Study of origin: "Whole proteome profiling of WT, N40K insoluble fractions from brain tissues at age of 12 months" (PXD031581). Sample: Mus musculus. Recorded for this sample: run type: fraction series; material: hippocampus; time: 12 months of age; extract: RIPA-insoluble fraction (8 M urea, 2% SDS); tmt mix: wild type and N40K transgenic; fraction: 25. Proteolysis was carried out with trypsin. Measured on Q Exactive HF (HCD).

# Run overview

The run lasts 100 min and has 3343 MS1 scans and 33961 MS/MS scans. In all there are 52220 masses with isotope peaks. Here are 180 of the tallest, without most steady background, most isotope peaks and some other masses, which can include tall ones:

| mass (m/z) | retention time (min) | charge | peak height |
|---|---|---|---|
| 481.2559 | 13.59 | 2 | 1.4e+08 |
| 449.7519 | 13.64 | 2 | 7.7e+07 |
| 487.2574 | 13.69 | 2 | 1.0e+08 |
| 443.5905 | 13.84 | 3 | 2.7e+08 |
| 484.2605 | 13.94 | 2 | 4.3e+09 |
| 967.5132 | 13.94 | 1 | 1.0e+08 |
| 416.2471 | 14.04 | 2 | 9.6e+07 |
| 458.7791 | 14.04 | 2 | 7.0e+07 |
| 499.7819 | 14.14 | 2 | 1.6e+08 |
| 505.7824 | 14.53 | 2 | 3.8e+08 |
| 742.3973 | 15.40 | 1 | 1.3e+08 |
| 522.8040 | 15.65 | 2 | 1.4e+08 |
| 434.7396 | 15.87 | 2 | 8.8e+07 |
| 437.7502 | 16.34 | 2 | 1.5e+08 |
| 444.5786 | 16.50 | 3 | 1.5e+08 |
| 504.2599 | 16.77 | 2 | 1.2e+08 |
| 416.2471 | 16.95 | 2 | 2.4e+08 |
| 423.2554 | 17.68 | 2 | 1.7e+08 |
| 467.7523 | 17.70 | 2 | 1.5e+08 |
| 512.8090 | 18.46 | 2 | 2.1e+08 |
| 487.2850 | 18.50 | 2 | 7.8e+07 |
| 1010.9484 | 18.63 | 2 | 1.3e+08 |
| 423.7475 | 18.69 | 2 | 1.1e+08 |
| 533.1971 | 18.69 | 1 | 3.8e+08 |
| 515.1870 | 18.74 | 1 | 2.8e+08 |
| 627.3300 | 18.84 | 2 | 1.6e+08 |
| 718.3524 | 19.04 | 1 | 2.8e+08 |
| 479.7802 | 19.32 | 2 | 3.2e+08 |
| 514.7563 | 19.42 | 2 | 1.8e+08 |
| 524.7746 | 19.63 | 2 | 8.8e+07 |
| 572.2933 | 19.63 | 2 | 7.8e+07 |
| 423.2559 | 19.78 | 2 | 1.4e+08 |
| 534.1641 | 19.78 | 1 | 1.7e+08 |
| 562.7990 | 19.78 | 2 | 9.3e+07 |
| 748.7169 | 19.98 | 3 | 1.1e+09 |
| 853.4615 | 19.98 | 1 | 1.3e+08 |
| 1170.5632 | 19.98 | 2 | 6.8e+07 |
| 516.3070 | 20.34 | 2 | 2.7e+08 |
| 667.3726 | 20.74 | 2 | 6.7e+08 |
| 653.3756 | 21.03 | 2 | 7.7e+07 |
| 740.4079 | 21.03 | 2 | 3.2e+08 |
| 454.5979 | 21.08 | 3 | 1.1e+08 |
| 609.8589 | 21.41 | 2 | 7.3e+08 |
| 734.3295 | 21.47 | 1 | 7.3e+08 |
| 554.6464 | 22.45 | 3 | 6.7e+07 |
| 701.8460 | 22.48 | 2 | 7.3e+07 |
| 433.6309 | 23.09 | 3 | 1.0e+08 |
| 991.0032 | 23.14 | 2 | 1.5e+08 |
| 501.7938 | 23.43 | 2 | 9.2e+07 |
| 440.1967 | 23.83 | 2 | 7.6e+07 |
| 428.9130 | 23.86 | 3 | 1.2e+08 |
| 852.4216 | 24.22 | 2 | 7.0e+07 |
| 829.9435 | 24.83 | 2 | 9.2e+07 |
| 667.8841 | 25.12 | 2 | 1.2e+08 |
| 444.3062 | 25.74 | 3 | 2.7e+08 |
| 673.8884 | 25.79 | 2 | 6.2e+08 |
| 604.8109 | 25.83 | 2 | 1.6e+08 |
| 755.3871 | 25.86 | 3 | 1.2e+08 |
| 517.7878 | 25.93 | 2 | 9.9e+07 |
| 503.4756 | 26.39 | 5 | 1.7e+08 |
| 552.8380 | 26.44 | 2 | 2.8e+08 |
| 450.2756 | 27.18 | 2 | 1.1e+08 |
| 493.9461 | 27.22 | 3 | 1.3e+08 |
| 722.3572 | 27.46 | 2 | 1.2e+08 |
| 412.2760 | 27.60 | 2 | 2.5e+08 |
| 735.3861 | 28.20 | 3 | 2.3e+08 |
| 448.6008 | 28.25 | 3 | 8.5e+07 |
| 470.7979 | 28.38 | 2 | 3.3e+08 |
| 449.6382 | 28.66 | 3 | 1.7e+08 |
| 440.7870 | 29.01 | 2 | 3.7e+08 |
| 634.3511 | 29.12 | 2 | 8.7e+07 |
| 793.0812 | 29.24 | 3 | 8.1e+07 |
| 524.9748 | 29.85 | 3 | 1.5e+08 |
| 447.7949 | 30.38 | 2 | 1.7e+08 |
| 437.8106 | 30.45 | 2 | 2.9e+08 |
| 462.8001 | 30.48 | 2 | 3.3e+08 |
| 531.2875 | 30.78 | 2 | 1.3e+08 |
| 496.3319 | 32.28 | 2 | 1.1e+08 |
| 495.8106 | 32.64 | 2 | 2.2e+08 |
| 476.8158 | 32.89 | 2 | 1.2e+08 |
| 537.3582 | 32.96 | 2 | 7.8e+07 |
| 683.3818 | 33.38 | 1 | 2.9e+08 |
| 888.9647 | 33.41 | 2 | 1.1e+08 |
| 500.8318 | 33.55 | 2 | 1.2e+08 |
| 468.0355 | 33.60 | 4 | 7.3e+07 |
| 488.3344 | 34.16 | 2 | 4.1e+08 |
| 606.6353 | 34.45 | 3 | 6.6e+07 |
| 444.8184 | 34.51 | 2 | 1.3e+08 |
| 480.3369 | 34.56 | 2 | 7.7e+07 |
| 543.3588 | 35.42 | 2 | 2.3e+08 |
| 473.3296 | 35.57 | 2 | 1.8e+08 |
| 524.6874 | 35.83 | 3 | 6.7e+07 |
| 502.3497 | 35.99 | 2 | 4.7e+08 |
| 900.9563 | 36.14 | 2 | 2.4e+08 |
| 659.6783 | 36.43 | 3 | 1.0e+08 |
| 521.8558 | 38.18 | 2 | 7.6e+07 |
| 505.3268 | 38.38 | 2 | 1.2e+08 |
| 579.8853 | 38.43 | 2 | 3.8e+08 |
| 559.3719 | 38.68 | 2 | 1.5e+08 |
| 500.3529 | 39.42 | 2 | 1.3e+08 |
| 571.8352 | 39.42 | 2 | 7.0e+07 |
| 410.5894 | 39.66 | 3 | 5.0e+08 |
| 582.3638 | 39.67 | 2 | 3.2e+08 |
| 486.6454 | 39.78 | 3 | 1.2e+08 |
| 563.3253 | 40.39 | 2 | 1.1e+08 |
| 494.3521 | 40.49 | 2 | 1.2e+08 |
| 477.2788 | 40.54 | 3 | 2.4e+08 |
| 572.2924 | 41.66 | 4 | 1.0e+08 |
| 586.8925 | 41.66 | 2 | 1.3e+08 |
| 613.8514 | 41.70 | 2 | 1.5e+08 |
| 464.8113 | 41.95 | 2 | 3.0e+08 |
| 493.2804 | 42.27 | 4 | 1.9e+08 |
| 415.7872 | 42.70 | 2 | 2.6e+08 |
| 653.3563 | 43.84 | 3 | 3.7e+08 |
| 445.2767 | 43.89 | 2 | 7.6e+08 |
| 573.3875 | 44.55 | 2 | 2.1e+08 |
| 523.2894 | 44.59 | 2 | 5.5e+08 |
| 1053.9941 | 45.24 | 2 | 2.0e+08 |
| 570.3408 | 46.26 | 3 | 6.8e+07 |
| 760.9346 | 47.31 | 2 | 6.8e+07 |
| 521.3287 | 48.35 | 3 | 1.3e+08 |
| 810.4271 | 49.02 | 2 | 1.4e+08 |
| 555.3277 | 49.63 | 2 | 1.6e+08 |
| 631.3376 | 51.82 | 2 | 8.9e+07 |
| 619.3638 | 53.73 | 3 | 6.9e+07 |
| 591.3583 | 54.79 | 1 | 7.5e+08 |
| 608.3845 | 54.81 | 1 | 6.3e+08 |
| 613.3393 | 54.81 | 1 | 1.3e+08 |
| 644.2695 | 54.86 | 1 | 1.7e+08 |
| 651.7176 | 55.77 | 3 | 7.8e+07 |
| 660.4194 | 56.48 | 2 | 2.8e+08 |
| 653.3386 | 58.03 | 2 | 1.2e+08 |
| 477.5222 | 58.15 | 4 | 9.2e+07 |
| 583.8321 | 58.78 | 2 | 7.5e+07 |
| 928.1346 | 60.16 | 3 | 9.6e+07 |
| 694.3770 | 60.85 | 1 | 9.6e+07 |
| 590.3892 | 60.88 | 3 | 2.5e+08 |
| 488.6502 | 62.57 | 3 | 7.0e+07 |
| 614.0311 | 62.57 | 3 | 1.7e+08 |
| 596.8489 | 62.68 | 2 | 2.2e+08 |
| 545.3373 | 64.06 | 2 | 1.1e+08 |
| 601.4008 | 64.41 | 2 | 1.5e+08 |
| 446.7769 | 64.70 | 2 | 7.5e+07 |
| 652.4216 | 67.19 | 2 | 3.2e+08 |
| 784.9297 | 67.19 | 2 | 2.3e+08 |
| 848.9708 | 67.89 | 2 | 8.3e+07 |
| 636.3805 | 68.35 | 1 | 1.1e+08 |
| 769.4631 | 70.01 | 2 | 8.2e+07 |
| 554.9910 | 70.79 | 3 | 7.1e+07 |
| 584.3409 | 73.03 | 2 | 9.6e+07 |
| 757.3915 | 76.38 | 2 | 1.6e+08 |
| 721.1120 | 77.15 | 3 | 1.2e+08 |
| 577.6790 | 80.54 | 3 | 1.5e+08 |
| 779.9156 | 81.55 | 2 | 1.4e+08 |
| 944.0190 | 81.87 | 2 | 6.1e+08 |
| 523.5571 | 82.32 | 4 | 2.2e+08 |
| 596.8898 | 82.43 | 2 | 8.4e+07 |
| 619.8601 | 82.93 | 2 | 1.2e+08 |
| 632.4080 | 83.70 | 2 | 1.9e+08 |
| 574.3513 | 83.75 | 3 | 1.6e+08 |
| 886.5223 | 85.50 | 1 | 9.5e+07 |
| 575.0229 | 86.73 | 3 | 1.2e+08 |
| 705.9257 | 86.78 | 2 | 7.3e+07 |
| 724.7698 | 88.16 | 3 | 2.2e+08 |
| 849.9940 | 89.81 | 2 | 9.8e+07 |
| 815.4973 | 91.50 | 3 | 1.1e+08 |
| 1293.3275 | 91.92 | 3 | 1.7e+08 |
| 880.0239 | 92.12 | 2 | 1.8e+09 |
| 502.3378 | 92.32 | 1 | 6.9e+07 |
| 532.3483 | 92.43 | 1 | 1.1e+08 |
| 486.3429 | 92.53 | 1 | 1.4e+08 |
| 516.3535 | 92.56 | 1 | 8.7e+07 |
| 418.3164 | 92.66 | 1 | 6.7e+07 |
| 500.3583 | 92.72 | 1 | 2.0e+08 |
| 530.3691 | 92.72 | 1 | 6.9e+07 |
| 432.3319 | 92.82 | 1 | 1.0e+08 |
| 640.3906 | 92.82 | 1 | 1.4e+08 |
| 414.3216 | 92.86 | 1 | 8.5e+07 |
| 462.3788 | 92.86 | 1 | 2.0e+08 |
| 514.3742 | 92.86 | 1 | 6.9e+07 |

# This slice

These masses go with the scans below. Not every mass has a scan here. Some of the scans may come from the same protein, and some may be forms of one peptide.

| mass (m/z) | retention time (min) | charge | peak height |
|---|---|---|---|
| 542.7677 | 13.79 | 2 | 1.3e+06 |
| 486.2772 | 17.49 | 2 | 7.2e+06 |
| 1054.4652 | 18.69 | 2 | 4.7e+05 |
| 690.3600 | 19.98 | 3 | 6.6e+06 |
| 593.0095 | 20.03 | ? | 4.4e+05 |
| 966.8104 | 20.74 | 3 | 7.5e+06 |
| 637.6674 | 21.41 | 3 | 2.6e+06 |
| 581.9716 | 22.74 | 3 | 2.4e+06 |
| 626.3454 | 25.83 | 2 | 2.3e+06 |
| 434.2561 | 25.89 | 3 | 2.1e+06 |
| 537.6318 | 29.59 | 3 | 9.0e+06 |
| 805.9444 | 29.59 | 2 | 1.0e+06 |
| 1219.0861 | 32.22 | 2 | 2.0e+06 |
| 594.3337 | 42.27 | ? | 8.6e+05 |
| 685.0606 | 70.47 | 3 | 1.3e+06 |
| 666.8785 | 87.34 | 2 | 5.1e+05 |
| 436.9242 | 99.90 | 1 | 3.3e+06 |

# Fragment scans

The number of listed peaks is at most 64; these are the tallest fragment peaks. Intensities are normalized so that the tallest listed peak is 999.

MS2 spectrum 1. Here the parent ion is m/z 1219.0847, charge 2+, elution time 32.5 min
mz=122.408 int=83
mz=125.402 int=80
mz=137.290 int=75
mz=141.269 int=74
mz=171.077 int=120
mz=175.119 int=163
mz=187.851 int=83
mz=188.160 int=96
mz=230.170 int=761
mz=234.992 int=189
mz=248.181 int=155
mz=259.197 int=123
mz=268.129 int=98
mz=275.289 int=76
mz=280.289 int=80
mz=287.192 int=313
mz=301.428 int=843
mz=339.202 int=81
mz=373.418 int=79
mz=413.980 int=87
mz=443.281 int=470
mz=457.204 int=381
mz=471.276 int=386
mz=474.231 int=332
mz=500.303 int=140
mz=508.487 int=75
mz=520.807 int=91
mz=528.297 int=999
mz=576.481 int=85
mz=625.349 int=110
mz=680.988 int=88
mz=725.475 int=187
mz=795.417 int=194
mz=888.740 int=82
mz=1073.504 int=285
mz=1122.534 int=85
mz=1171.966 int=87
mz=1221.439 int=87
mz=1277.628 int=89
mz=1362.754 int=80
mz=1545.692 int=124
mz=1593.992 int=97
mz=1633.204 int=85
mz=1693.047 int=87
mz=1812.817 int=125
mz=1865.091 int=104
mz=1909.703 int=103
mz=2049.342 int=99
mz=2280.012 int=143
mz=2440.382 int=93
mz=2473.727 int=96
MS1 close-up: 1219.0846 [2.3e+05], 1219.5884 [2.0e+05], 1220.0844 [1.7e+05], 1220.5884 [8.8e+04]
Peak annotations: y1 +R at 175.119, y4 +P[Oxidation]GE at 474.231, y10 at 1073.504, y16 at 1545.692, y19 +P[Oxidation]GP at 1812.817, b1 +[TMT6plex]-G at 287.192, b3 +P[Oxidation]A at 471.276, b4 +G at 528.297, b5 +P at 625.349, b7 +P[Oxidation]G at 795.417, b13 at 1277.628, y4-NH3 at 457.204, a1 at 259.197, a3 at 443.281, a4 at 500.303, internal-P[Oxidation]G at 171.077, internal-GPP[Oxidation] at 268.129, intact tag at 230.170
Hits:
- [TMT6plex]-GP[Oxidation]AGPP[Oxidation]GPP[Oxidation]GASGSP[Oxidation]GLQGMP[Oxidation]GER (35%)
- [TMT6plex]-GP[Oxidation]AGPP[Oxidation]GPP[Oxidation]GASGSPGLQGM[Oxidation]P[Oxidation]GER (5%)
- another sequence or form (60%)
Localization is not certain.
Source protein: Collagen alpha-1(III) chain (Col3a1, P08121), if the peptide is right

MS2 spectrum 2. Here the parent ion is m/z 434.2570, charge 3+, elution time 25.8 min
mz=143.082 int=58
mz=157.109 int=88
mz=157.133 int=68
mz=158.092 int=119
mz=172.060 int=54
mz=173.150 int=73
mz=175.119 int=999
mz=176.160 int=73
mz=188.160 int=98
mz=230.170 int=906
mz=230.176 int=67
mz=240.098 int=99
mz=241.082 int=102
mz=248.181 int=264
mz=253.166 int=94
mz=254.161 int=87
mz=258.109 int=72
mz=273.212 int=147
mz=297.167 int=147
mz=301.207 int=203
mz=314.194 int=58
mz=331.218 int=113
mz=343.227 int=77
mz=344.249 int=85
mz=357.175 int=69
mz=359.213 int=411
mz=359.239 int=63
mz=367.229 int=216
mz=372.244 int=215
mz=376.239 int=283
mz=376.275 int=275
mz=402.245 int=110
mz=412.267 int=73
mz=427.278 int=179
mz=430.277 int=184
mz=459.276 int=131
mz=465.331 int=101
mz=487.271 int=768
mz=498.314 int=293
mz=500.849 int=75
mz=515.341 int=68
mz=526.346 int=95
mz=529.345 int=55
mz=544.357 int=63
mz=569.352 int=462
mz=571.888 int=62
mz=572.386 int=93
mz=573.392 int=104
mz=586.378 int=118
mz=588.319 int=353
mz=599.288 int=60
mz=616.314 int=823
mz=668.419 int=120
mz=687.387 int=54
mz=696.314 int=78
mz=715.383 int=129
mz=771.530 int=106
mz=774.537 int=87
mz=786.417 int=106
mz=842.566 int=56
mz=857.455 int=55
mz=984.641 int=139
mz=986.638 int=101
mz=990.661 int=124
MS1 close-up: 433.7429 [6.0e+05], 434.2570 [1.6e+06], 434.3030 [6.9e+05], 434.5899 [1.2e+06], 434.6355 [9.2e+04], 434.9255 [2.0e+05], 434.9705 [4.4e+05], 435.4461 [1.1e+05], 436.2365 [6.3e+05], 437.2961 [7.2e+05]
Peak annotations: y1 +R at 175.119, y2 +R at 331.218, y4 +AL at 515.341, y5 +A at 586.378, y6^2 +V at 343.227, b1 +[TMT6plex]-E at 359.213, b2 +Q at 487.271, b3 +E at 616.314, b4 +V at 715.383, b5 +A at 786.417, b6 +A at 857.455, y1-H2O at 157.109, y1-NH3 at 158.092, y2-NH3 at 314.194, y3-NH3 at 427.278, y4-NH3 at 498.314, y5-NH3 at 569.352, y6-NH3 at 668.419, b3-NH3 at 599.288, a2 at 459.276, a3 at 588.319, a4 at 687.387, internal-AA at 143.082, internal-QE-H2O at 240.098, internal-QE at 258.109, internal-QEV at 357.175, internal-AALR at 412.267, intact tag at 230.170
Hits:
- [TMT6plex]-EQEVAALRR (99%)
Source protein: Leucine zipper putative tumor suppressor 3 (Lzts3, A2AHG0)

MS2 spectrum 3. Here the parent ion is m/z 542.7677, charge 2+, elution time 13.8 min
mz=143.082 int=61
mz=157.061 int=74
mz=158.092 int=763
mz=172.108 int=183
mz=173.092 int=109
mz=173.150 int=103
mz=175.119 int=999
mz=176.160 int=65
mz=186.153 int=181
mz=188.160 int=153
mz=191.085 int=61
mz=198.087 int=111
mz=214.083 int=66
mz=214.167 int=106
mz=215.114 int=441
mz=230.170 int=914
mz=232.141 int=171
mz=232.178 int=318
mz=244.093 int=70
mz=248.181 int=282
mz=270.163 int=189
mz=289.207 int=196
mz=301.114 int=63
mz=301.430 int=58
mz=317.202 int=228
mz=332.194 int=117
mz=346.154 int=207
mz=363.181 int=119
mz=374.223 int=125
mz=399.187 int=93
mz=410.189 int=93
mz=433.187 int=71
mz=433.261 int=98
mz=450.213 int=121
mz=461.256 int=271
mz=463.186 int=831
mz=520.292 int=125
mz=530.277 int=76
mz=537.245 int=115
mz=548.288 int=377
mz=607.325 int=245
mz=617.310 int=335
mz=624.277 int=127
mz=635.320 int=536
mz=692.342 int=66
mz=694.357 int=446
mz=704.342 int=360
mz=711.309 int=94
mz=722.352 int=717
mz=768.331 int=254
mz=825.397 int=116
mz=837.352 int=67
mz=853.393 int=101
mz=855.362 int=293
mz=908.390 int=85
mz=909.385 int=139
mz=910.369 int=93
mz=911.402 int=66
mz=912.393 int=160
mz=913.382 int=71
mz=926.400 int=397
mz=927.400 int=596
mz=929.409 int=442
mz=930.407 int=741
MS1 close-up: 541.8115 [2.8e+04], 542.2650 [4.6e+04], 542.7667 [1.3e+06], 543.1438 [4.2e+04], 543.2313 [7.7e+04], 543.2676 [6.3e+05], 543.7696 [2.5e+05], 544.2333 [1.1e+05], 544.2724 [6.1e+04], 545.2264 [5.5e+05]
Peak annotations: y1 +R at 175.119, y2 +G at 232.141, y3 +M at 363.181, y4 +S at 450.213, y5 +S at 537.245, y6 +S at 624.277, y7 +S at 711.309, y8 +G at 768.331, b1 +[TMT6plex]-S at 317.202, b2 +G at 374.223, b3 +S at 461.256, b4 +S at 548.288, b5 +S at 635.320, b6 +S at 722.352, b7 +M at 853.393, y1-NH3 at 158.092, y2-NH3 at 215.114, y3-NH3 at 346.154, y4-NH3 at 433.187, b4-H2O at 530.277, b5-H2O at 617.310, b6-H2O at 704.342, a1 at 289.207, a3 at 433.261, a4 at 520.292, a5 at 607.325, a6 at 694.357, a7 at 825.397, intact tag at 230.170
Hits:
- [TMT6plex]-SGSSSSMGR (99%)
Source protein: Leucine zipper putative tumor suppressor 3 (Lzts3, A2AHG0)

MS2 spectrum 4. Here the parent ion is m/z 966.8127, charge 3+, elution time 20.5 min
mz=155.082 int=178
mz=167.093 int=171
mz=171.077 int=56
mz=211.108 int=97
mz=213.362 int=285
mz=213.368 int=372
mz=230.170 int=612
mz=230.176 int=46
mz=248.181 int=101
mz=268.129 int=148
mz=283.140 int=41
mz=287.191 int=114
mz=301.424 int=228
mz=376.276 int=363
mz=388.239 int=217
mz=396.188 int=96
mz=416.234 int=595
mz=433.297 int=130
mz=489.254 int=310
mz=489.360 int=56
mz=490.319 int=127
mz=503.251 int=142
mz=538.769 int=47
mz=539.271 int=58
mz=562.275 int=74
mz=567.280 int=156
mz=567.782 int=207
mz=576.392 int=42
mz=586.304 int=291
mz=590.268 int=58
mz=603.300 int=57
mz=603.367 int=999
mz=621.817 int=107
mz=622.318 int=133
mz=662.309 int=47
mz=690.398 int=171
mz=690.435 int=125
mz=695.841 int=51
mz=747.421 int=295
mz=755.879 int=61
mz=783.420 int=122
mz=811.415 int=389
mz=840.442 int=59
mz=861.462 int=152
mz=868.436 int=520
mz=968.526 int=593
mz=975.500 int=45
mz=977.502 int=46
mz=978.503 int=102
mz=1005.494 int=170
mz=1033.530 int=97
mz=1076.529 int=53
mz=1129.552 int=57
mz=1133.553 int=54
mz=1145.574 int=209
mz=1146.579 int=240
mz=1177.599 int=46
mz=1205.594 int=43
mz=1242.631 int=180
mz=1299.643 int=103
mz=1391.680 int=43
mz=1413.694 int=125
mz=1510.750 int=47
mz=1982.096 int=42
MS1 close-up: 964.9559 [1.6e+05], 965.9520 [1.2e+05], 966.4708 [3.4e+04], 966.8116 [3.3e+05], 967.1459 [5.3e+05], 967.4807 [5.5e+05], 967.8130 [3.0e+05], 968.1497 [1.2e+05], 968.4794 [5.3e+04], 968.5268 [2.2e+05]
Peak annotations: y1 +K[TMT6plex] at 376.276, y2 +G at 433.297, y3 +G at 490.319, y4 +P[Oxidation] at 603.367, y5 +S at 690.398, y6 +G at 747.421, y7 +N at 861.462, y8 +N at 975.500, y10 +P[Oxidation]G at 1145.574, y11 +P at 1242.631, y11^2 at 621.817, y12 +G at 1299.643, b1 +[TMT6plex]-G at 287.191, b2 +E at 416.234, b4 +P[Oxidation]G at 586.304, b6 +PQ at 811.415, b7 +G at 868.436, b8 +H at 1005.494, b8^2 at 503.251, b9 +A at 1076.529, b9^2 at 538.769, b10 +G at 1133.553, b10^2 at 567.280, a2 at 388.239, a6 at 783.420, a7 at 840.442, a8 at 977.502, internal-GP at 155.082, internal-P[Oxidation]G at 171.077, internal-PP[Oxidation] at 211.108, internal-P[Oxidation]GP at 268.129, internal-GPQ at 283.140, internal-P[Oxidation]GPQ at 396.188, internal-P[Oxidation]GPQGH at 590.268, intact tag at 230.170, b9^2 iso1 at 539.271, b10^2 iso1 at 567.782, y11^2 iso1 at 622.318, y10 iso1 at 1146.579
Hits:
- [TMT6plex]-GEP[Oxidation]GPQGHAGAQGPP[Oxidation]GPP[Oxidation]GNNGSP[Oxidation]GGK[TMT6plex] (70%)
- another sequence or form (30%)
Source protein: Collagen alpha-1(III) chain (Col3a1, P08121), if the peptide is right

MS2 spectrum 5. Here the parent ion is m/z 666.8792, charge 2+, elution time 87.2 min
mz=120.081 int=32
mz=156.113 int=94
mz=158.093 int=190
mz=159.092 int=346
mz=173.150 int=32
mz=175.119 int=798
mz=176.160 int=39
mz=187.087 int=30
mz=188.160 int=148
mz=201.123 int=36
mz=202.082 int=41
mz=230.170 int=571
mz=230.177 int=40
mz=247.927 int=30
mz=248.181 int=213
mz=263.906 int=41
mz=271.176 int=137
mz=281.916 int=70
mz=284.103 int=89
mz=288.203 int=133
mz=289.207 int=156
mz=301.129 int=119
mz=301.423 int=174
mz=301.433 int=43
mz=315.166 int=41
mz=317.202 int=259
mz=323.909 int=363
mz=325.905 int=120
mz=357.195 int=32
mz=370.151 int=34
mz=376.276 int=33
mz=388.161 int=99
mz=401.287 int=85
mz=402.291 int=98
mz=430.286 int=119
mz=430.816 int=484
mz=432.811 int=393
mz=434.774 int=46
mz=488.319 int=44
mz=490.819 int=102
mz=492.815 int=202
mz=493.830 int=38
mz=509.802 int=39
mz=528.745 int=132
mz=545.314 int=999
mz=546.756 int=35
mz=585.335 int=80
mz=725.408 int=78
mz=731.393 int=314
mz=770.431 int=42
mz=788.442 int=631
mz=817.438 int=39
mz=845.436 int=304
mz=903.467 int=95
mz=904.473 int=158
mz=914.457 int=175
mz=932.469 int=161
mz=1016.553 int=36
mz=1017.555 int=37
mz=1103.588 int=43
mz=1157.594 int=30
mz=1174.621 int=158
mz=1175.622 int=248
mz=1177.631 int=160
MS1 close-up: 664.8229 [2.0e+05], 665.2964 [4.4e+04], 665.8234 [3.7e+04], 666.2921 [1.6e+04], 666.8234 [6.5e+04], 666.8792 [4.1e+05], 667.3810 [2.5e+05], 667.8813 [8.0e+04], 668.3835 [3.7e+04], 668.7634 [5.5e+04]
Peak annotations: y1 +R at 175.119, y2 +L at 288.203, y3 +L at 401.287, y4 +S at 488.319, y6 +WN at 788.442, y7 +D at 903.467, y8 +L at 1016.553, b1 +[TMT6plex]-S at 317.202, b2 +L at 430.286, b3 +D at 545.314, b4 +W at 731.393, b5 +N at 845.436, b6 +S at 932.469, y1-NH3 at 158.093, y2-NH3 at 271.176, y5-NH3 at 585.335, y6-H2O at 770.431, b6-H2O at 914.457, a1 at 289.207, a2 at 402.291, a5 at 817.438, a6 at 904.473, internal-SL at 201.123, internal-NS at 202.082, internal-WN at 301.129, internal-NSL at 315.166, internal-WNS-H2O at 370.151, internal-WNS at 388.161, immonium W at 159.092, intact tag at 230.170, y8 iso1 at 1017.555
Hits:
- [TMT6plex]-SLDWNSLLR (99%)
Source protein: Microtubule-associated serine/threonine-protein kinase 4 (Mast4, Q811L6)

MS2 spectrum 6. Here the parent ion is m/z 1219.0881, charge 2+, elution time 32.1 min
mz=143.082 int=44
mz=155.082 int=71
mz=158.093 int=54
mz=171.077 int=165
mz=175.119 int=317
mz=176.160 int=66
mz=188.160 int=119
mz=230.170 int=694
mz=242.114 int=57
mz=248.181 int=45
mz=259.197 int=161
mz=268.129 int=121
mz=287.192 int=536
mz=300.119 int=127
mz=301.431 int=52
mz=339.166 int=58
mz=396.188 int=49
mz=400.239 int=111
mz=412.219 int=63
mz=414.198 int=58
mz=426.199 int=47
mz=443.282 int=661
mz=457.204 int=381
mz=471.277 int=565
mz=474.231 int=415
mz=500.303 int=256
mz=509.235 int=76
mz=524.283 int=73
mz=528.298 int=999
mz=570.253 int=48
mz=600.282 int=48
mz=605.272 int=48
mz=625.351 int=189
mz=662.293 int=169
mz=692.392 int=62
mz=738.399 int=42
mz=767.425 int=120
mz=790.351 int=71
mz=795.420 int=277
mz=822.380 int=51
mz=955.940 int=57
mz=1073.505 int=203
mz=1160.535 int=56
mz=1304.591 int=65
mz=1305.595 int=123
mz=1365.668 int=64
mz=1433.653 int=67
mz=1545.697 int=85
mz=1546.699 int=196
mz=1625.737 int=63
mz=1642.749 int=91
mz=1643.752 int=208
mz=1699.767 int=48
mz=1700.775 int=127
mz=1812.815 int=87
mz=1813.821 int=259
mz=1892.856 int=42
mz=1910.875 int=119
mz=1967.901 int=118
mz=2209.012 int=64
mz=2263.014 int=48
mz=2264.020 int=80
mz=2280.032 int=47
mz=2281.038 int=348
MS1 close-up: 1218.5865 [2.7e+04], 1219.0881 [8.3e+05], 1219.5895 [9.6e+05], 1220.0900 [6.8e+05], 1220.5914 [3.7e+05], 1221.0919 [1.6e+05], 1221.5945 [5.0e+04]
Peak annotations: y1 +R at 175.119, y4 +P[Oxidation]GE at 474.231, y5 +M at 605.272, y6 +G at 662.293, y7 +Q at 790.351, y10 +P[Oxidation]GL at 1073.505, y11 +S at 1160.535, y13 +SG at 1304.591, y16 +P[Oxidation]GA at 1545.697, y17 +P at 1642.749, y18 +G at 1699.767, y19 +P[Oxidation] at 1812.815, b1 +[TMT6plex]-G at 287.192, b2 +P[Oxidation] at 400.239, b3 +A at 471.277, b4 +G at 528.298, b5 +P at 625.351, b6 +P[Oxidation] at 738.399, b7 +G at 795.420, y1-NH3 at 158.093, y4-NH3 at 457.204, y12-H2O^2 at 600.282, y17-NH3 at 1625.737, y20-NH3 at 1892.856, a1 at 259.197, a3 at 443.282, a4 at 500.303, a7 at 767.425, internal-P[Oxidation]G-CO at 143.082, internal-GP at 155.082, internal-P[Oxidation]G at 171.077, internal-P[Oxidation]AG at 242.114, internal-GPP[Oxidation] at 268.129, internal-P[Oxidation]GE at 300.119, internal-P[Oxidation]AGP at 339.166, internal-P[Oxidation]GLQ at 412.219, internal-PP[Oxidation]GAS at 426.199, internal-P[Oxidation]AGPP[Oxidation]G at 509.235, intact tag at 230.170
Hits:
- [TMT6plex]-GP[Oxidation]AGPP[Oxidation]GPP[Oxidation]GASGSP[Oxidation]GLQGMP[Oxidation]GER (75%)
- another sequence or form (25%)
Source protein: Collagen alpha-1(III) chain (Col3a1, P08121), if the peptide is right

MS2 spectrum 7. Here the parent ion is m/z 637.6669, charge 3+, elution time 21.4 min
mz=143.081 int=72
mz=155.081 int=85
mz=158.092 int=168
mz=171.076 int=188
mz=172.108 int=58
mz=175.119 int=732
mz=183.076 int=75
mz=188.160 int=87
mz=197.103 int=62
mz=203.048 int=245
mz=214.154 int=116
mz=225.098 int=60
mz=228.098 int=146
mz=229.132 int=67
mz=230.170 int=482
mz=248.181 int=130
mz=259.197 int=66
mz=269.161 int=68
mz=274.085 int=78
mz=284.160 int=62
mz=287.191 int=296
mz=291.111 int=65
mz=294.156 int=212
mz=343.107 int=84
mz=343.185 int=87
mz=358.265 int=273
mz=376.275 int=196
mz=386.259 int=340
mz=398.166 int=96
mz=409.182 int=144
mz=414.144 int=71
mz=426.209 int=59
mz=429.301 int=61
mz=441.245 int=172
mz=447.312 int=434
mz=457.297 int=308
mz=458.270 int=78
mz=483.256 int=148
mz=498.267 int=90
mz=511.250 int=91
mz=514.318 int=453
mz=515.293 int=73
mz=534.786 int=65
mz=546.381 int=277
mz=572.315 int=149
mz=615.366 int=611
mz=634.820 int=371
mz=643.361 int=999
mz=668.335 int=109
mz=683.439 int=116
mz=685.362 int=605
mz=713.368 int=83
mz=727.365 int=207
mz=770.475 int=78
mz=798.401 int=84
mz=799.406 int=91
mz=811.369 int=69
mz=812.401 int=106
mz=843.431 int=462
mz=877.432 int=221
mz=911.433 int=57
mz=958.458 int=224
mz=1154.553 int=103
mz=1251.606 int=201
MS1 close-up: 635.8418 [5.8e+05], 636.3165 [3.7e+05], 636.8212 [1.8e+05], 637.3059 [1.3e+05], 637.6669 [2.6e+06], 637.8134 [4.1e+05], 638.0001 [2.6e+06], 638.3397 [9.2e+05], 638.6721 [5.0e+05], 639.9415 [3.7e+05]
Peak annotations: y1 +R at 175.119, y4 +P[Oxidation]GI at 458.270, y5 +G at 515.293, y6 +G at 572.315, y7 +P[Oxidation] at 685.362, y7^2 at 343.185, y9 +GT at 843.431, y10 +D at 958.458, y13^2 +PGR at 634.820, b1 +[TMT6plex]-G at 287.191, b2 +V at 386.259, b3 +A at 457.297, b4 +G at 514.318, b5 +E at 643.361, b9^2 at 534.786, b14^2 at 727.365, b16^2 +P[Oxidation]G at 812.401, y1-NH3 at 158.092, y4-NH3 at 441.245, y5-NH3 at 498.267, y7-NH3 at 668.335, y12-NH3 at 1154.553, y13-NH3 at 1251.606, a1 at 259.197, a2 at 358.265, a3 at 429.301, a5 at 615.366, internal-P[Oxidation]G-CO at 143.081, internal-PG at 155.081, internal-P[Oxidation]G at 171.076, internal-P[Oxidation]GG at 228.098, internal-P[Oxidation]GI at 284.160, internal-P[Oxidation]GGP[Oxidation]G at 398.166, internal-PGRD at 426.209, internal-P[Oxidation]GGP[Oxidation]GI at 511.250, intact tag at 230.170
Hits:
- [TMT6plex]-GVAGEPGRDGTP[Oxidation]GGP[Oxidation]GIR (75%)
- another sequence or form (25%)
Source protein: Collagen alpha-1(III) chain (Col3a1, P08121), if the peptide is right

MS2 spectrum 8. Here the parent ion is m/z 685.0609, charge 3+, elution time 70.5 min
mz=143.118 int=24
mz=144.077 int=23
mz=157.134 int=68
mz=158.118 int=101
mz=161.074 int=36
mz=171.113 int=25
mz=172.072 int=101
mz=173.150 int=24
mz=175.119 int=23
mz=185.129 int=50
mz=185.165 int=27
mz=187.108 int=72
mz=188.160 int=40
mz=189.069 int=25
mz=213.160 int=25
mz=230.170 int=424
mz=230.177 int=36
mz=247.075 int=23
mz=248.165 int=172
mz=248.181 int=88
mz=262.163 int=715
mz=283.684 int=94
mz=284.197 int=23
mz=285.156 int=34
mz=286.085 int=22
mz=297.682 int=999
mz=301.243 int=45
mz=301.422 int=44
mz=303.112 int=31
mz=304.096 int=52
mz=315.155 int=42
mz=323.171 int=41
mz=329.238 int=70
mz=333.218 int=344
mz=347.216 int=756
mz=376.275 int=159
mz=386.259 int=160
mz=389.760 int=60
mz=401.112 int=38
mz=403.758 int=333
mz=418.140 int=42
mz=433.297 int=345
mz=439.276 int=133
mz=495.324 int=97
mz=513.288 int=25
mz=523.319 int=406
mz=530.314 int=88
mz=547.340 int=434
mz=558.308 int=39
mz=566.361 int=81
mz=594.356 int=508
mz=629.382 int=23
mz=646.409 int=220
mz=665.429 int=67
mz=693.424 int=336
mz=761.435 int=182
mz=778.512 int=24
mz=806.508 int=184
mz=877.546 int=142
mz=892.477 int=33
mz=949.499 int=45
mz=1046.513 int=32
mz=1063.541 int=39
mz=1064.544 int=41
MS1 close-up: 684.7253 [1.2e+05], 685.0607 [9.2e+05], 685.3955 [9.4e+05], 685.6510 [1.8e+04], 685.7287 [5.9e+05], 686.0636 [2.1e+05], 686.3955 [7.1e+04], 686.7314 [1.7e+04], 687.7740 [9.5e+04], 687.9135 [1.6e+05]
Peak annotations: y1 +K[TMT6plex] at 376.275, y2 +G at 433.297, y3 +N at 547.340, y4 +V at 646.409, y5 +D at 761.435, y6 +M at 892.477, y7 +G at 949.499, y8 +N at 1063.541, b1 +[TMT6plex]-V at 329.238, b2 +G at 386.259, b3 +H at 523.319, b3^2 at 262.163, b4 +A at 594.356, b4^2 at 297.682, b5 +V at 693.424, b5^2 at 347.216, b6 +L at 806.508, b6^2 at 403.758, b7 +A at 877.546, b7^2 at 439.276, y3-NH3 at 530.314, y4-NH3 at 629.382, y8-NH3 at 1046.513, a1 at 301.243, a3 at 495.324, a4 at 566.361, a5 at 665.429, a6 at 778.512, internal-AV-CO at 143.118, internal-NG-CO at 144.077, internal-LA-CO at 157.134, internal-GM-CO at 161.074, internal-AV at 171.113, internal-NG at 172.072, internal-LA at 185.129, internal-VL-CO at 185.165, internal-GM at 189.069, internal-VL at 213.160, internal-MD at 247.075, internal-AVL at 284.197, internal-ING at 285.156, internal-NGM at 303.112, internal-GMD at 304.096, internal-NGMD at 418.140, intact tag at 230.170, y8 iso1 at 1064.544
Hits:
- [TMT6plex]-VGHAVLAINGMDVNGK[TMT6plex] (99%)
Source protein: Trafficking protein particle complex subunit 4 (Trappc4, Q9ES56)

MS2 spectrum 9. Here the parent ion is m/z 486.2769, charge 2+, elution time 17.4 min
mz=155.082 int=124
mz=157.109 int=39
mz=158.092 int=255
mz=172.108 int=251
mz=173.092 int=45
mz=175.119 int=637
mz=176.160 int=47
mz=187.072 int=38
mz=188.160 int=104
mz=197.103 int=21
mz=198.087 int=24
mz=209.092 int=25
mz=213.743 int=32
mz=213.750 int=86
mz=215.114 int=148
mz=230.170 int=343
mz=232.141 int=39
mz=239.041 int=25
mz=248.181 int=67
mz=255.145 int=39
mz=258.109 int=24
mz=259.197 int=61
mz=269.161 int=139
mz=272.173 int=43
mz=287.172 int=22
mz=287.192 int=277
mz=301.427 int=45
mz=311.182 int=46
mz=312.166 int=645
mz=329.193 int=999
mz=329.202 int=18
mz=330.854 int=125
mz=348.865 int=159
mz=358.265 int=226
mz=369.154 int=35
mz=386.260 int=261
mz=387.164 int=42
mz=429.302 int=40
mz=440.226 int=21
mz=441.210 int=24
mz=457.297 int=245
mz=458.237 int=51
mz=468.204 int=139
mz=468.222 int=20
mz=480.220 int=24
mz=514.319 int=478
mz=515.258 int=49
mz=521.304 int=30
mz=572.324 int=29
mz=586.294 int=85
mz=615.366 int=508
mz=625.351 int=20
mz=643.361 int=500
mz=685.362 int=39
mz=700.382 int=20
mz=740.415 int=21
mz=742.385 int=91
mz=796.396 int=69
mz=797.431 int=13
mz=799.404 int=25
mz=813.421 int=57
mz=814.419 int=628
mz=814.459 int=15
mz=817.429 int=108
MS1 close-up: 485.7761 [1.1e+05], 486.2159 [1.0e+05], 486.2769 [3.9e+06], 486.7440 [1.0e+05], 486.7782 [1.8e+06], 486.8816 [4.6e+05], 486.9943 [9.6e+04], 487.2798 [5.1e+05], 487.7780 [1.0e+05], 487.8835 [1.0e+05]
Peak annotations: y1 +R at 175.119, y2 +G at 232.141, y3 +P at 329.193, y4 +E at 458.237, y5 +G at 515.258, y6 +A at 586.294, y7 +V at 685.362, b1 +[TMT6plex]-G at 287.192, b2 +V at 386.260, b3 +A at 457.297, b4 +G at 514.319, b5 +E at 643.361, b6 +P at 740.415, b7 +G at 797.431, y1-H2O at 157.109, y1-NH3 at 158.092, y2-NH3 at 215.114, y3-H2O at 311.182, y3-NH3 at 312.166, y4-H2O at 440.226, y4-NH3 at 441.210, b5-H2O at 625.351, a1 at 259.197, a2 at 358.265, a3 at 429.302, a5 at 615.366, internal-PG at 155.082, internal-GE at 187.072, internal-AGE at 258.109, intact tag at 230.170
Hits:
- [TMT6plex]-GVAGEPGR (99%)
Source protein: Collagen alpha-1(III) chain (Col3a1, P08121)

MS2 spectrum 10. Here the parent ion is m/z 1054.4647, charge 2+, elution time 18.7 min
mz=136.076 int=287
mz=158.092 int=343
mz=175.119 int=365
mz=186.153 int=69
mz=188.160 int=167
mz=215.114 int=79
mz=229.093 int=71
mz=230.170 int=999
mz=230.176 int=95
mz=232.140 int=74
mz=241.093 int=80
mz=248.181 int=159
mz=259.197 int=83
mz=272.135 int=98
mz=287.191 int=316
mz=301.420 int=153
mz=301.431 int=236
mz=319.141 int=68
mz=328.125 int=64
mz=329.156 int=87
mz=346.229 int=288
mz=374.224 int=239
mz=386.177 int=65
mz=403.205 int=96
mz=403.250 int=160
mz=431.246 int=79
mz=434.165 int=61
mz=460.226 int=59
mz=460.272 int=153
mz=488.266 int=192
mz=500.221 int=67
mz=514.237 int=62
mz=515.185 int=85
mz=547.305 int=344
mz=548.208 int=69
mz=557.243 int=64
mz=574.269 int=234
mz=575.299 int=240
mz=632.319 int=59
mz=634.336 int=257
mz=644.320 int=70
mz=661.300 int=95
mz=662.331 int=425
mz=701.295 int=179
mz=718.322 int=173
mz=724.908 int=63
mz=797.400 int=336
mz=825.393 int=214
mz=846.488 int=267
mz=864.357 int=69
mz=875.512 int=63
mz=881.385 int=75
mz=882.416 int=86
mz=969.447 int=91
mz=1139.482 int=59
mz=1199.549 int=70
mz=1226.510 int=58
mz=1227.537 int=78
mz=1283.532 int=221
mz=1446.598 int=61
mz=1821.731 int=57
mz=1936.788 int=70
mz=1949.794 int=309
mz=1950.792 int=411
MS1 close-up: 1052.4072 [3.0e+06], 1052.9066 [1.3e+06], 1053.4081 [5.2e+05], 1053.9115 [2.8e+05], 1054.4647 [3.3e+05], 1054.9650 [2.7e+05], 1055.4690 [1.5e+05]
Peak annotations: y1 +R at 175.119, y2 +G at 232.140, y5 +GGG at 403.205, y6 +G at 460.226, y8 +GG at 574.269, y9 +S at 661.300, y10 +G at 718.322, y11 +Y at 881.385, y15 at 1139.482, y16 +S at 1226.510, y17 +G at 1283.532, y18 +Y at 1446.598, y23 at 1821.731, b1 +[TMT6plex]-G at 287.191, b2 +S at 374.224, b3 +G at 431.246, b4 +G at 488.266, b5 +S at 575.299, b6 +S at 662.331, b7 +Y at 825.393, b8 +G at 882.416, b9 +S at 969.447, b13 at 1227.537, y1-NH3 at 158.092, y2-NH3 at 215.114, y3-NH3 at 272.135, y4-NH3 at 329.156, y5-NH3 at 386.177, y7-NH3 at 500.221, y8-NH3 at 557.243, y10-NH3 at 701.295, y11-NH3 at 864.357, b6-H2O at 644.320, a1 at 259.197, a2 at 346.229, a3 at 403.250, a4 at 460.272, a5 at 547.305, a6 at 634.336, a7 at 797.400, a13 at 1199.549, internal-GGGG at 229.093, immonium Y at 136.076, intact tag at 230.170
Hits:
- [TMT6plex]-GSGGSSYGSGGGSYGSGGGGGGGR (99%)
Source protein: Keratin, type II cytoskeletal 1 (KRT1, P04264, Homo sapiens) (or a close relative), a common contaminant

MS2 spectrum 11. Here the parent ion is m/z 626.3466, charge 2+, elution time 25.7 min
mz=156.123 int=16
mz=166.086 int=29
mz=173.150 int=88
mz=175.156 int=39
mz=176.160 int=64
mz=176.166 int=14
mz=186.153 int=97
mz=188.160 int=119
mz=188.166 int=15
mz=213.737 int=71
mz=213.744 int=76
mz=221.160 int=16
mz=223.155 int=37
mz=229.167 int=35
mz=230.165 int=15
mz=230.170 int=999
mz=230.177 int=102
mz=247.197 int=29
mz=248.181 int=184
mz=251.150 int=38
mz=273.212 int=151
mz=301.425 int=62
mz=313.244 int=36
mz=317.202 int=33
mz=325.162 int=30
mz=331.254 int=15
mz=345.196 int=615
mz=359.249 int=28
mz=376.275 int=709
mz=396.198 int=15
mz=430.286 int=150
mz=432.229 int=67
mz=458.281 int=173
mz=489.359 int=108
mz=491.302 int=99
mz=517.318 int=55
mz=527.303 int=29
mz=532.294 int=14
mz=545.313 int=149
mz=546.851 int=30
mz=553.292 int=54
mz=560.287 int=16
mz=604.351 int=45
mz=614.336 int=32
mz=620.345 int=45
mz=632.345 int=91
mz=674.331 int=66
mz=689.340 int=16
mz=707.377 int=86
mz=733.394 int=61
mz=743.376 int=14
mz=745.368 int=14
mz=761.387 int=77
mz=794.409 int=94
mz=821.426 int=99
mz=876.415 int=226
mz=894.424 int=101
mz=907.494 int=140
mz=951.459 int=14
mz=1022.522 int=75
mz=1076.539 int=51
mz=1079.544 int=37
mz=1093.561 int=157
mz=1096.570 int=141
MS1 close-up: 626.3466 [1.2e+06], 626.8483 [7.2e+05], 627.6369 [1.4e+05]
Peak annotations: y1 +K[TMT6plex] at 376.275, y2 +D at 491.302, y3 +E at 620.345, y4 +S at 707.377, y5 +S at 794.409, y6 +L at 907.494, b1 +[TMT6plex]-D at 345.196, b2 +L at 458.281, b3 +S at 545.313, b4 +S at 632.345, b5 +E at 761.387, b6 +D at 876.415, y1-NH3 at 359.249, b3-H2O at 527.303, b4-H2O at 614.336, b5-H2O at 743.376, a1 at 317.202, a2 at 430.286, a3 at 517.318, a4 at 604.351, a5 at 733.394, intact tag at 230.170
Hits:
- [TMT6plex]-DLSSEDK[TMT6plex] (99%)
Source protein: Tetraspanin-2 (Tspan2, Q922J6)

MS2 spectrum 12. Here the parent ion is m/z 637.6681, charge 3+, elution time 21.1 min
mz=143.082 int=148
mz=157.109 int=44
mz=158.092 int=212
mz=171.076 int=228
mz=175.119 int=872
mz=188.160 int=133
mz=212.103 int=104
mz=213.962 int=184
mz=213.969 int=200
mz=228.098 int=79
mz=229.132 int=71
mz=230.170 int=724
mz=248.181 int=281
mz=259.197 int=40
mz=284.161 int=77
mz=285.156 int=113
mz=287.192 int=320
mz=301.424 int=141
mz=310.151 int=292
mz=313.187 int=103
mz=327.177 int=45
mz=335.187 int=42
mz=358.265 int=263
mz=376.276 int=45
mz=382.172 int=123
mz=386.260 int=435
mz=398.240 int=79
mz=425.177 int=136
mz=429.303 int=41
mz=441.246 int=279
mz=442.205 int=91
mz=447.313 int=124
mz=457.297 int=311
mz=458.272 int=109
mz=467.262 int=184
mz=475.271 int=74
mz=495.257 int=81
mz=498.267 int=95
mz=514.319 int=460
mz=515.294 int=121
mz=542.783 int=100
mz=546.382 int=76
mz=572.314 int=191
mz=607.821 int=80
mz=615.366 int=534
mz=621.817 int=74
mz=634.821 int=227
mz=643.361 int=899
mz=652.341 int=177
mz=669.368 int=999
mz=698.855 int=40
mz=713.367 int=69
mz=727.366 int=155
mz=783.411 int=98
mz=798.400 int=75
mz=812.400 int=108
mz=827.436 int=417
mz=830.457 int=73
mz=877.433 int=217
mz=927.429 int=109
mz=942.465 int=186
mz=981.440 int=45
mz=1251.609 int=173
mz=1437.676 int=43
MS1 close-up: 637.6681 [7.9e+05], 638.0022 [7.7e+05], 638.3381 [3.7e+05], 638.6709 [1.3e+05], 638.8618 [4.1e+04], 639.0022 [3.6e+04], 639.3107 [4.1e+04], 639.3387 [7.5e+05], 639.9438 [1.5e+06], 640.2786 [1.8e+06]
Compared with scan 9, this peptide measures about 939.44 Da heavier. Shared peaks include that scan's b1, b2, b3, b4, b5 and y1.
Peak annotations: y1 +R at 175.119, y4 +P[Oxidation]GI at 458.272, y5 +G at 515.294, y6 +G at 572.314, y7 +P at 669.368, y7^2 at 335.187, y9 +GT at 827.436, y10 +D at 942.465, y13^2 +P[Oxidation]GR at 634.821, b1 +[TMT6plex]-G at 287.192, b2 +V at 386.260, b3 +A at 457.297, b4 +G at 514.319, b5 +E at 643.361, b9^2 at 542.783, b11^2 +GT at 621.817, b13^2 +PG at 698.855, b14^2 +G at 727.366, b16^2 +P[Oxidation]G at 812.400, y1-H2O at 157.109, y1-NH3 at 158.092, y4-NH3 at 441.246, y5-NH3 at 498.267, y7-NH3 at 652.341, y13-NH3 at 1251.609, y15-NH3 at 1437.676, a1 at 259.197, a2 at 358.265, a3 at 429.303, a5 at 615.366, internal-P[Oxidation]G-CO at 143.082, internal-P[Oxidation]G at 171.076, internal-PGG at 212.103, internal-GGP[Oxidation] at 228.098, internal-P[Oxidation]GI at 284.161, internal-P[Oxidation]GR at 327.177, internal-PGGP[Oxidation]G at 382.172, internal-P[Oxidation]GRD at 442.205, internal-PGGP[Oxidation]GI at 495.257, intact tag at 230.170
Hits:
- [TMT6plex]-GVAGEP[Oxidation]GRDGTPGGP[Oxidation]GIR (70%)
- another sequence or form (30%)
Source protein: Collagen alpha-1(III) chain (Col3a1, P08121), if the peptide is right

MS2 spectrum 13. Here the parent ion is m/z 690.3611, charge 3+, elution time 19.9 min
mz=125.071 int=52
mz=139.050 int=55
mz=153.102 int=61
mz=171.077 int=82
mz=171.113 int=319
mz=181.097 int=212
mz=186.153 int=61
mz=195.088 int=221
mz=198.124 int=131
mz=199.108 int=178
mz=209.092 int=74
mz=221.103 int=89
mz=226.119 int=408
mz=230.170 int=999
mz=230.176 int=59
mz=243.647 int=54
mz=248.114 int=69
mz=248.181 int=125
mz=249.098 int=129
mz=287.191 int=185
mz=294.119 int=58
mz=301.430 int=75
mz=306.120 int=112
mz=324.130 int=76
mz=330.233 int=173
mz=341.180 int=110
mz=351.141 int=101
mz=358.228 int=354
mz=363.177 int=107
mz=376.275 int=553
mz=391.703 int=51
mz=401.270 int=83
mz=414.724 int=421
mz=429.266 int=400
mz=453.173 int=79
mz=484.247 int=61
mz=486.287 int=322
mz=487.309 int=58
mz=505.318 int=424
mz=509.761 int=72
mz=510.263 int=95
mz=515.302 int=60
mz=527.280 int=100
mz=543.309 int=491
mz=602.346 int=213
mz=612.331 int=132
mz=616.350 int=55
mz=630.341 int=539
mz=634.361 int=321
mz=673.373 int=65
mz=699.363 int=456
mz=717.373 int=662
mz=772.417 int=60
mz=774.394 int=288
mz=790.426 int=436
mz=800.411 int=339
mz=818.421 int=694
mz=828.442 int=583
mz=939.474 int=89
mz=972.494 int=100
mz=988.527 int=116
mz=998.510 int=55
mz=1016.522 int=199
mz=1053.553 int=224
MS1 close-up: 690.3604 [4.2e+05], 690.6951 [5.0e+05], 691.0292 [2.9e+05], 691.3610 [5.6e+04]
Peak annotations: y1 +K[TMT6plex] at 376.275, y2 +E at 505.318, y3 +E at 634.361, y5 +HG at 828.442, y5^2 at 414.724, y7 +PQ at 1053.553, y7^2 at 527.280, b1 +[TMT6plex]-G at 287.191, b2 +A at 358.228, b3 +A at 429.266, b4 +G at 486.287, b5 +G at 543.309, b6 +S at 630.341, b7 +S at 717.373, b8 +T at 818.421, b10 +PT at 1016.522, y2-H2O at 487.309, y3-H2O at 616.350, y4-H2O at 673.373, y6-NH3 at 939.474, b6-H2O at 612.331, b7-H2O at 699.363, b8-H2O at 800.411, b10-H2O at 998.510, a2 at 330.233, a3 at 401.270, a6 at 602.346, a8 at 790.426, a10 at 988.527, internal-TP-CO at 171.113, internal-TP-H2O at 181.097, internal-HG at 195.088, internal-PQ-CO at 198.124, internal-TP at 199.108, internal-PQ at 226.119, internal-HGE-H2O at 306.120, internal-HGE at 324.130, internal-PQH at 363.177, internal-HGEE at 453.173, intact tag at 230.170
Hits:
- [TMT6plex]-GAAGGSSTPTPQHGEEK[TMT6plex] (99%)
Source protein: Leucine zipper putative tumor suppressor 3 (Lzts3, A2AHG0)

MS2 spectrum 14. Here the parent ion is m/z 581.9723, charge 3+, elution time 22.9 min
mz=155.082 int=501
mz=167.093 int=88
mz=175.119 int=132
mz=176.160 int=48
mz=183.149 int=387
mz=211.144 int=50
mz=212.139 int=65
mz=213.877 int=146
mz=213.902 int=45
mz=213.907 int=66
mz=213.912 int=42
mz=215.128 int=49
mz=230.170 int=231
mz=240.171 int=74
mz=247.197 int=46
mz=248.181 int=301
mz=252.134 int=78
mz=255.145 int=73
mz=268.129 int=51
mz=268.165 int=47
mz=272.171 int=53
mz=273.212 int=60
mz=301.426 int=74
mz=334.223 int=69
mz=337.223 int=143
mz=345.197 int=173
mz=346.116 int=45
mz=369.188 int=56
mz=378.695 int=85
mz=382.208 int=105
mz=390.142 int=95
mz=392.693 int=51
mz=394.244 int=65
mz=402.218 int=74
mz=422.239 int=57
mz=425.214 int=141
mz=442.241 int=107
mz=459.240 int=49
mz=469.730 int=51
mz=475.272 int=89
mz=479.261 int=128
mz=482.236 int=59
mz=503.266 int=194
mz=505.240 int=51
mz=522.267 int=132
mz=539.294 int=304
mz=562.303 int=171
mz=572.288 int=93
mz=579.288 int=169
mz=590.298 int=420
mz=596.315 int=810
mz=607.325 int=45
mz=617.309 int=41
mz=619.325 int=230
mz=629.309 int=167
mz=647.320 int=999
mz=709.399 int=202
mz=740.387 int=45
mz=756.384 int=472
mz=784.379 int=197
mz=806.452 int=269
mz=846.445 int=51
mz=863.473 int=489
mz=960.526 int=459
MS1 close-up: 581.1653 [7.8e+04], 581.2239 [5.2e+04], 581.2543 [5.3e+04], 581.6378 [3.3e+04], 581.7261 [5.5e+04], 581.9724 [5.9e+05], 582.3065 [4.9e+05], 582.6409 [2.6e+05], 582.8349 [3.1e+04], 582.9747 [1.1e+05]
Peak annotations: y1 +R at 175.119, y2 +P at 272.171, y4 +P[Oxidation]G at 442.241, y5 +P at 539.294, y6 +G at 596.315, y7 +I at 709.399, y8 +P at 806.452, y9 +G at 863.473, y10 +P at 960.526, b1 +[TMT6plex]-D at 345.197, b2 +G at 402.218, b3 +T at 503.266, b4 +S at 590.298, b5 +G at 647.320, b6 +H at 784.379, b6^2 at 392.693, b8^2 +PG at 469.730, y2-NH3 at 255.145, y4-NH3 at 425.214, y5-NH3 at 522.267, y6-NH3 at 579.288, y9-NH3 at 846.445, b4-H2O at 572.288, b5-H2O at 629.309, a3 at 475.272, a4 at 562.303, a5 at 619.325, a6 at 756.384, internal-PG at 155.082, internal-PI-CO at 183.149, internal-PI at 211.144, internal-PGP at 252.134, internal-GPP[Oxidation] at 268.129, internal-GPI at 268.165, internal-PGPIG at 422.239, intact tag at 230.170
Hits:
- [TMT6plex]-DGTSGHPGPIGPP[Oxidation]GPR (75%)
- another sequence or form (25%)
Source protein: Collagen alpha-1(III) chain (Col3a1, P08121), if the peptide is right

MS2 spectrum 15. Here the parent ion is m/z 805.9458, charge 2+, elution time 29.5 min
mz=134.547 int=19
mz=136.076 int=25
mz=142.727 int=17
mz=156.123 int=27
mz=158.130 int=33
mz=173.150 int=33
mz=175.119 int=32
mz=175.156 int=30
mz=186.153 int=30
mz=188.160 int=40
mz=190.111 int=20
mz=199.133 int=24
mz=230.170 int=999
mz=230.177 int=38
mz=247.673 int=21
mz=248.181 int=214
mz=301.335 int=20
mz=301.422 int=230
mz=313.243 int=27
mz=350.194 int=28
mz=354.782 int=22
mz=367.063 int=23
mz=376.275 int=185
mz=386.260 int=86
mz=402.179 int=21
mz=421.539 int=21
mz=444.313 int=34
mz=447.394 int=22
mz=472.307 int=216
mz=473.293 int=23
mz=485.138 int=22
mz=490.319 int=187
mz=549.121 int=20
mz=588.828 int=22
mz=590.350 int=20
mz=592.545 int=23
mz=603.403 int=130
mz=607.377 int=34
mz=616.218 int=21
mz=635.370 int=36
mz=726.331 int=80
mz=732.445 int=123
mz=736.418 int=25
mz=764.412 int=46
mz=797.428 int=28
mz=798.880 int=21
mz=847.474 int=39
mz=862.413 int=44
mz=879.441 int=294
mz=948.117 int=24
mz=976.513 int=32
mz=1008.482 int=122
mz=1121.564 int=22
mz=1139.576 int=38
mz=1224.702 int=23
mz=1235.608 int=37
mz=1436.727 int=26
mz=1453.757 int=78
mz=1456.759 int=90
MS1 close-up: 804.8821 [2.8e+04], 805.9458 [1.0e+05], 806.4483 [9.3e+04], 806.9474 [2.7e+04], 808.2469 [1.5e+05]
Peak annotations: y1 +K[TMT6plex] at 376.275, y2 +N at 490.319, y3 +I at 603.403, y4 +E at 732.445, y5 +D at 847.474, y6 +E at 976.513, y7 +Y at 1139.576, b2 +NK[TMT6plex] at 472.307, b3 +Y at 635.370, b4 +E at 764.412, b5 +D at 879.441, b6 +E at 1008.482, b7 +I at 1121.564, b8 +N at 1235.608, y2-NH3 at 473.293, b5-NH3 at 862.413, a2 at 444.313, a3 at 607.377, a4 at 736.418, prec-NH3^2 at 797.428, immonium Y at 136.076, intact tag at 230.170
Hits:
- NK[TMT6plex]YEDEINK[TMT6plex] (99%)
Source protein: Keratin, type II cytoskeletal 1 (KRT1, P04264, Homo sapiens) (or a close relative), a common contaminant

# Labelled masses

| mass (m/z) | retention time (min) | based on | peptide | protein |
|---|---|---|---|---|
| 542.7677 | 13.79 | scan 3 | [TMT6plex]-SGSSSSMGR | Lzts3 |
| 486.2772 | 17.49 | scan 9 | [TMT6plex]-GVAGEPGR | Col3a1 |
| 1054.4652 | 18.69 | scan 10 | [TMT6plex]-GSGGSSYGSGGGSYGSGGGGGGGR | KRT1 of Homo sapiens (or a close relative), a contaminant |
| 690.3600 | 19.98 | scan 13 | [TMT6plex]-GAAGGSSTPTPQHGEEK[TMT6plex] | Lzts3 |
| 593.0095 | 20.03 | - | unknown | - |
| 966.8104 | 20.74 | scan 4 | [TMT6plex]-GEP[Oxidation]GPQGHAGAQGPP[Oxidation]GPP[Oxidation]GNNGSP[Oxidation]GGK[TMT6plex] (uncertain) | Col3a1, if the peptide is right |
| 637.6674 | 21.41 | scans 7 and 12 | [TMT6plex]-GVAGEPGRDGTP[Oxidation]GGP[Oxidation]GIR (uncertain) | Col3a1, if the peptide is right |
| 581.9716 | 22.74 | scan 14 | [TMT6plex]-DGTSGHPGPIGPP[Oxidation]GPR (uncertain) | Col3a1, if the peptide is right |
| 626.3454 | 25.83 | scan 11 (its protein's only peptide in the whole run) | [TMT6plex]-DLSSEDK[TMT6plex] | Tspan2 (rests on one peptide) |
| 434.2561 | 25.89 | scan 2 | [TMT6plex]-EQEVAALRR | Lzts3 |
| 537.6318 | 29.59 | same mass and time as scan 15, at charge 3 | NK[TMT6plex]YEDEINK[TMT6plex] | KRT1 of Homo sapiens (or a close relative), a contaminant |
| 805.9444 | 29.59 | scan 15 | NK[TMT6plex]YEDEINK[TMT6plex] | KRT1 of Homo sapiens (or a close relative), a contaminant |
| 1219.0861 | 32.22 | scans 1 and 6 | [TMT6plex]-GP[Oxidation]AGPP[Oxidation]GPP[Oxidation]GASGSP[Oxidation]GLQGMP[Oxidation]GER (uncertain) | Col3a1, if the peptide is right |
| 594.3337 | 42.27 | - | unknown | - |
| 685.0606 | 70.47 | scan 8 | [TMT6plex]-VGHAVLAINGMDVNGK[TMT6plex] | Trappc4 |
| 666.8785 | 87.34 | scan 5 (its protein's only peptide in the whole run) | [TMT6plex]-SLDWNSLLR | Mast4 (rests on one peptide) |
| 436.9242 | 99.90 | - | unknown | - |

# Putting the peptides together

- Scans 2, 3 and 13: 3 peptides of Leucine zipper putative tumor suppressor 3 (Lzts3, A2AHG0). These scans cover residues 312-320, 359-367 and 668-684 of its 700 residues.
- Scans 10 and 15: 2 peptides of Keratin, type II cytoskeletal 1 (KRT1, P04264, Homo sapiens), a common contaminant. These scans cover residues 268-276 and 526-549 of its 644 residues. 1 of the peptides could also come from a close relative.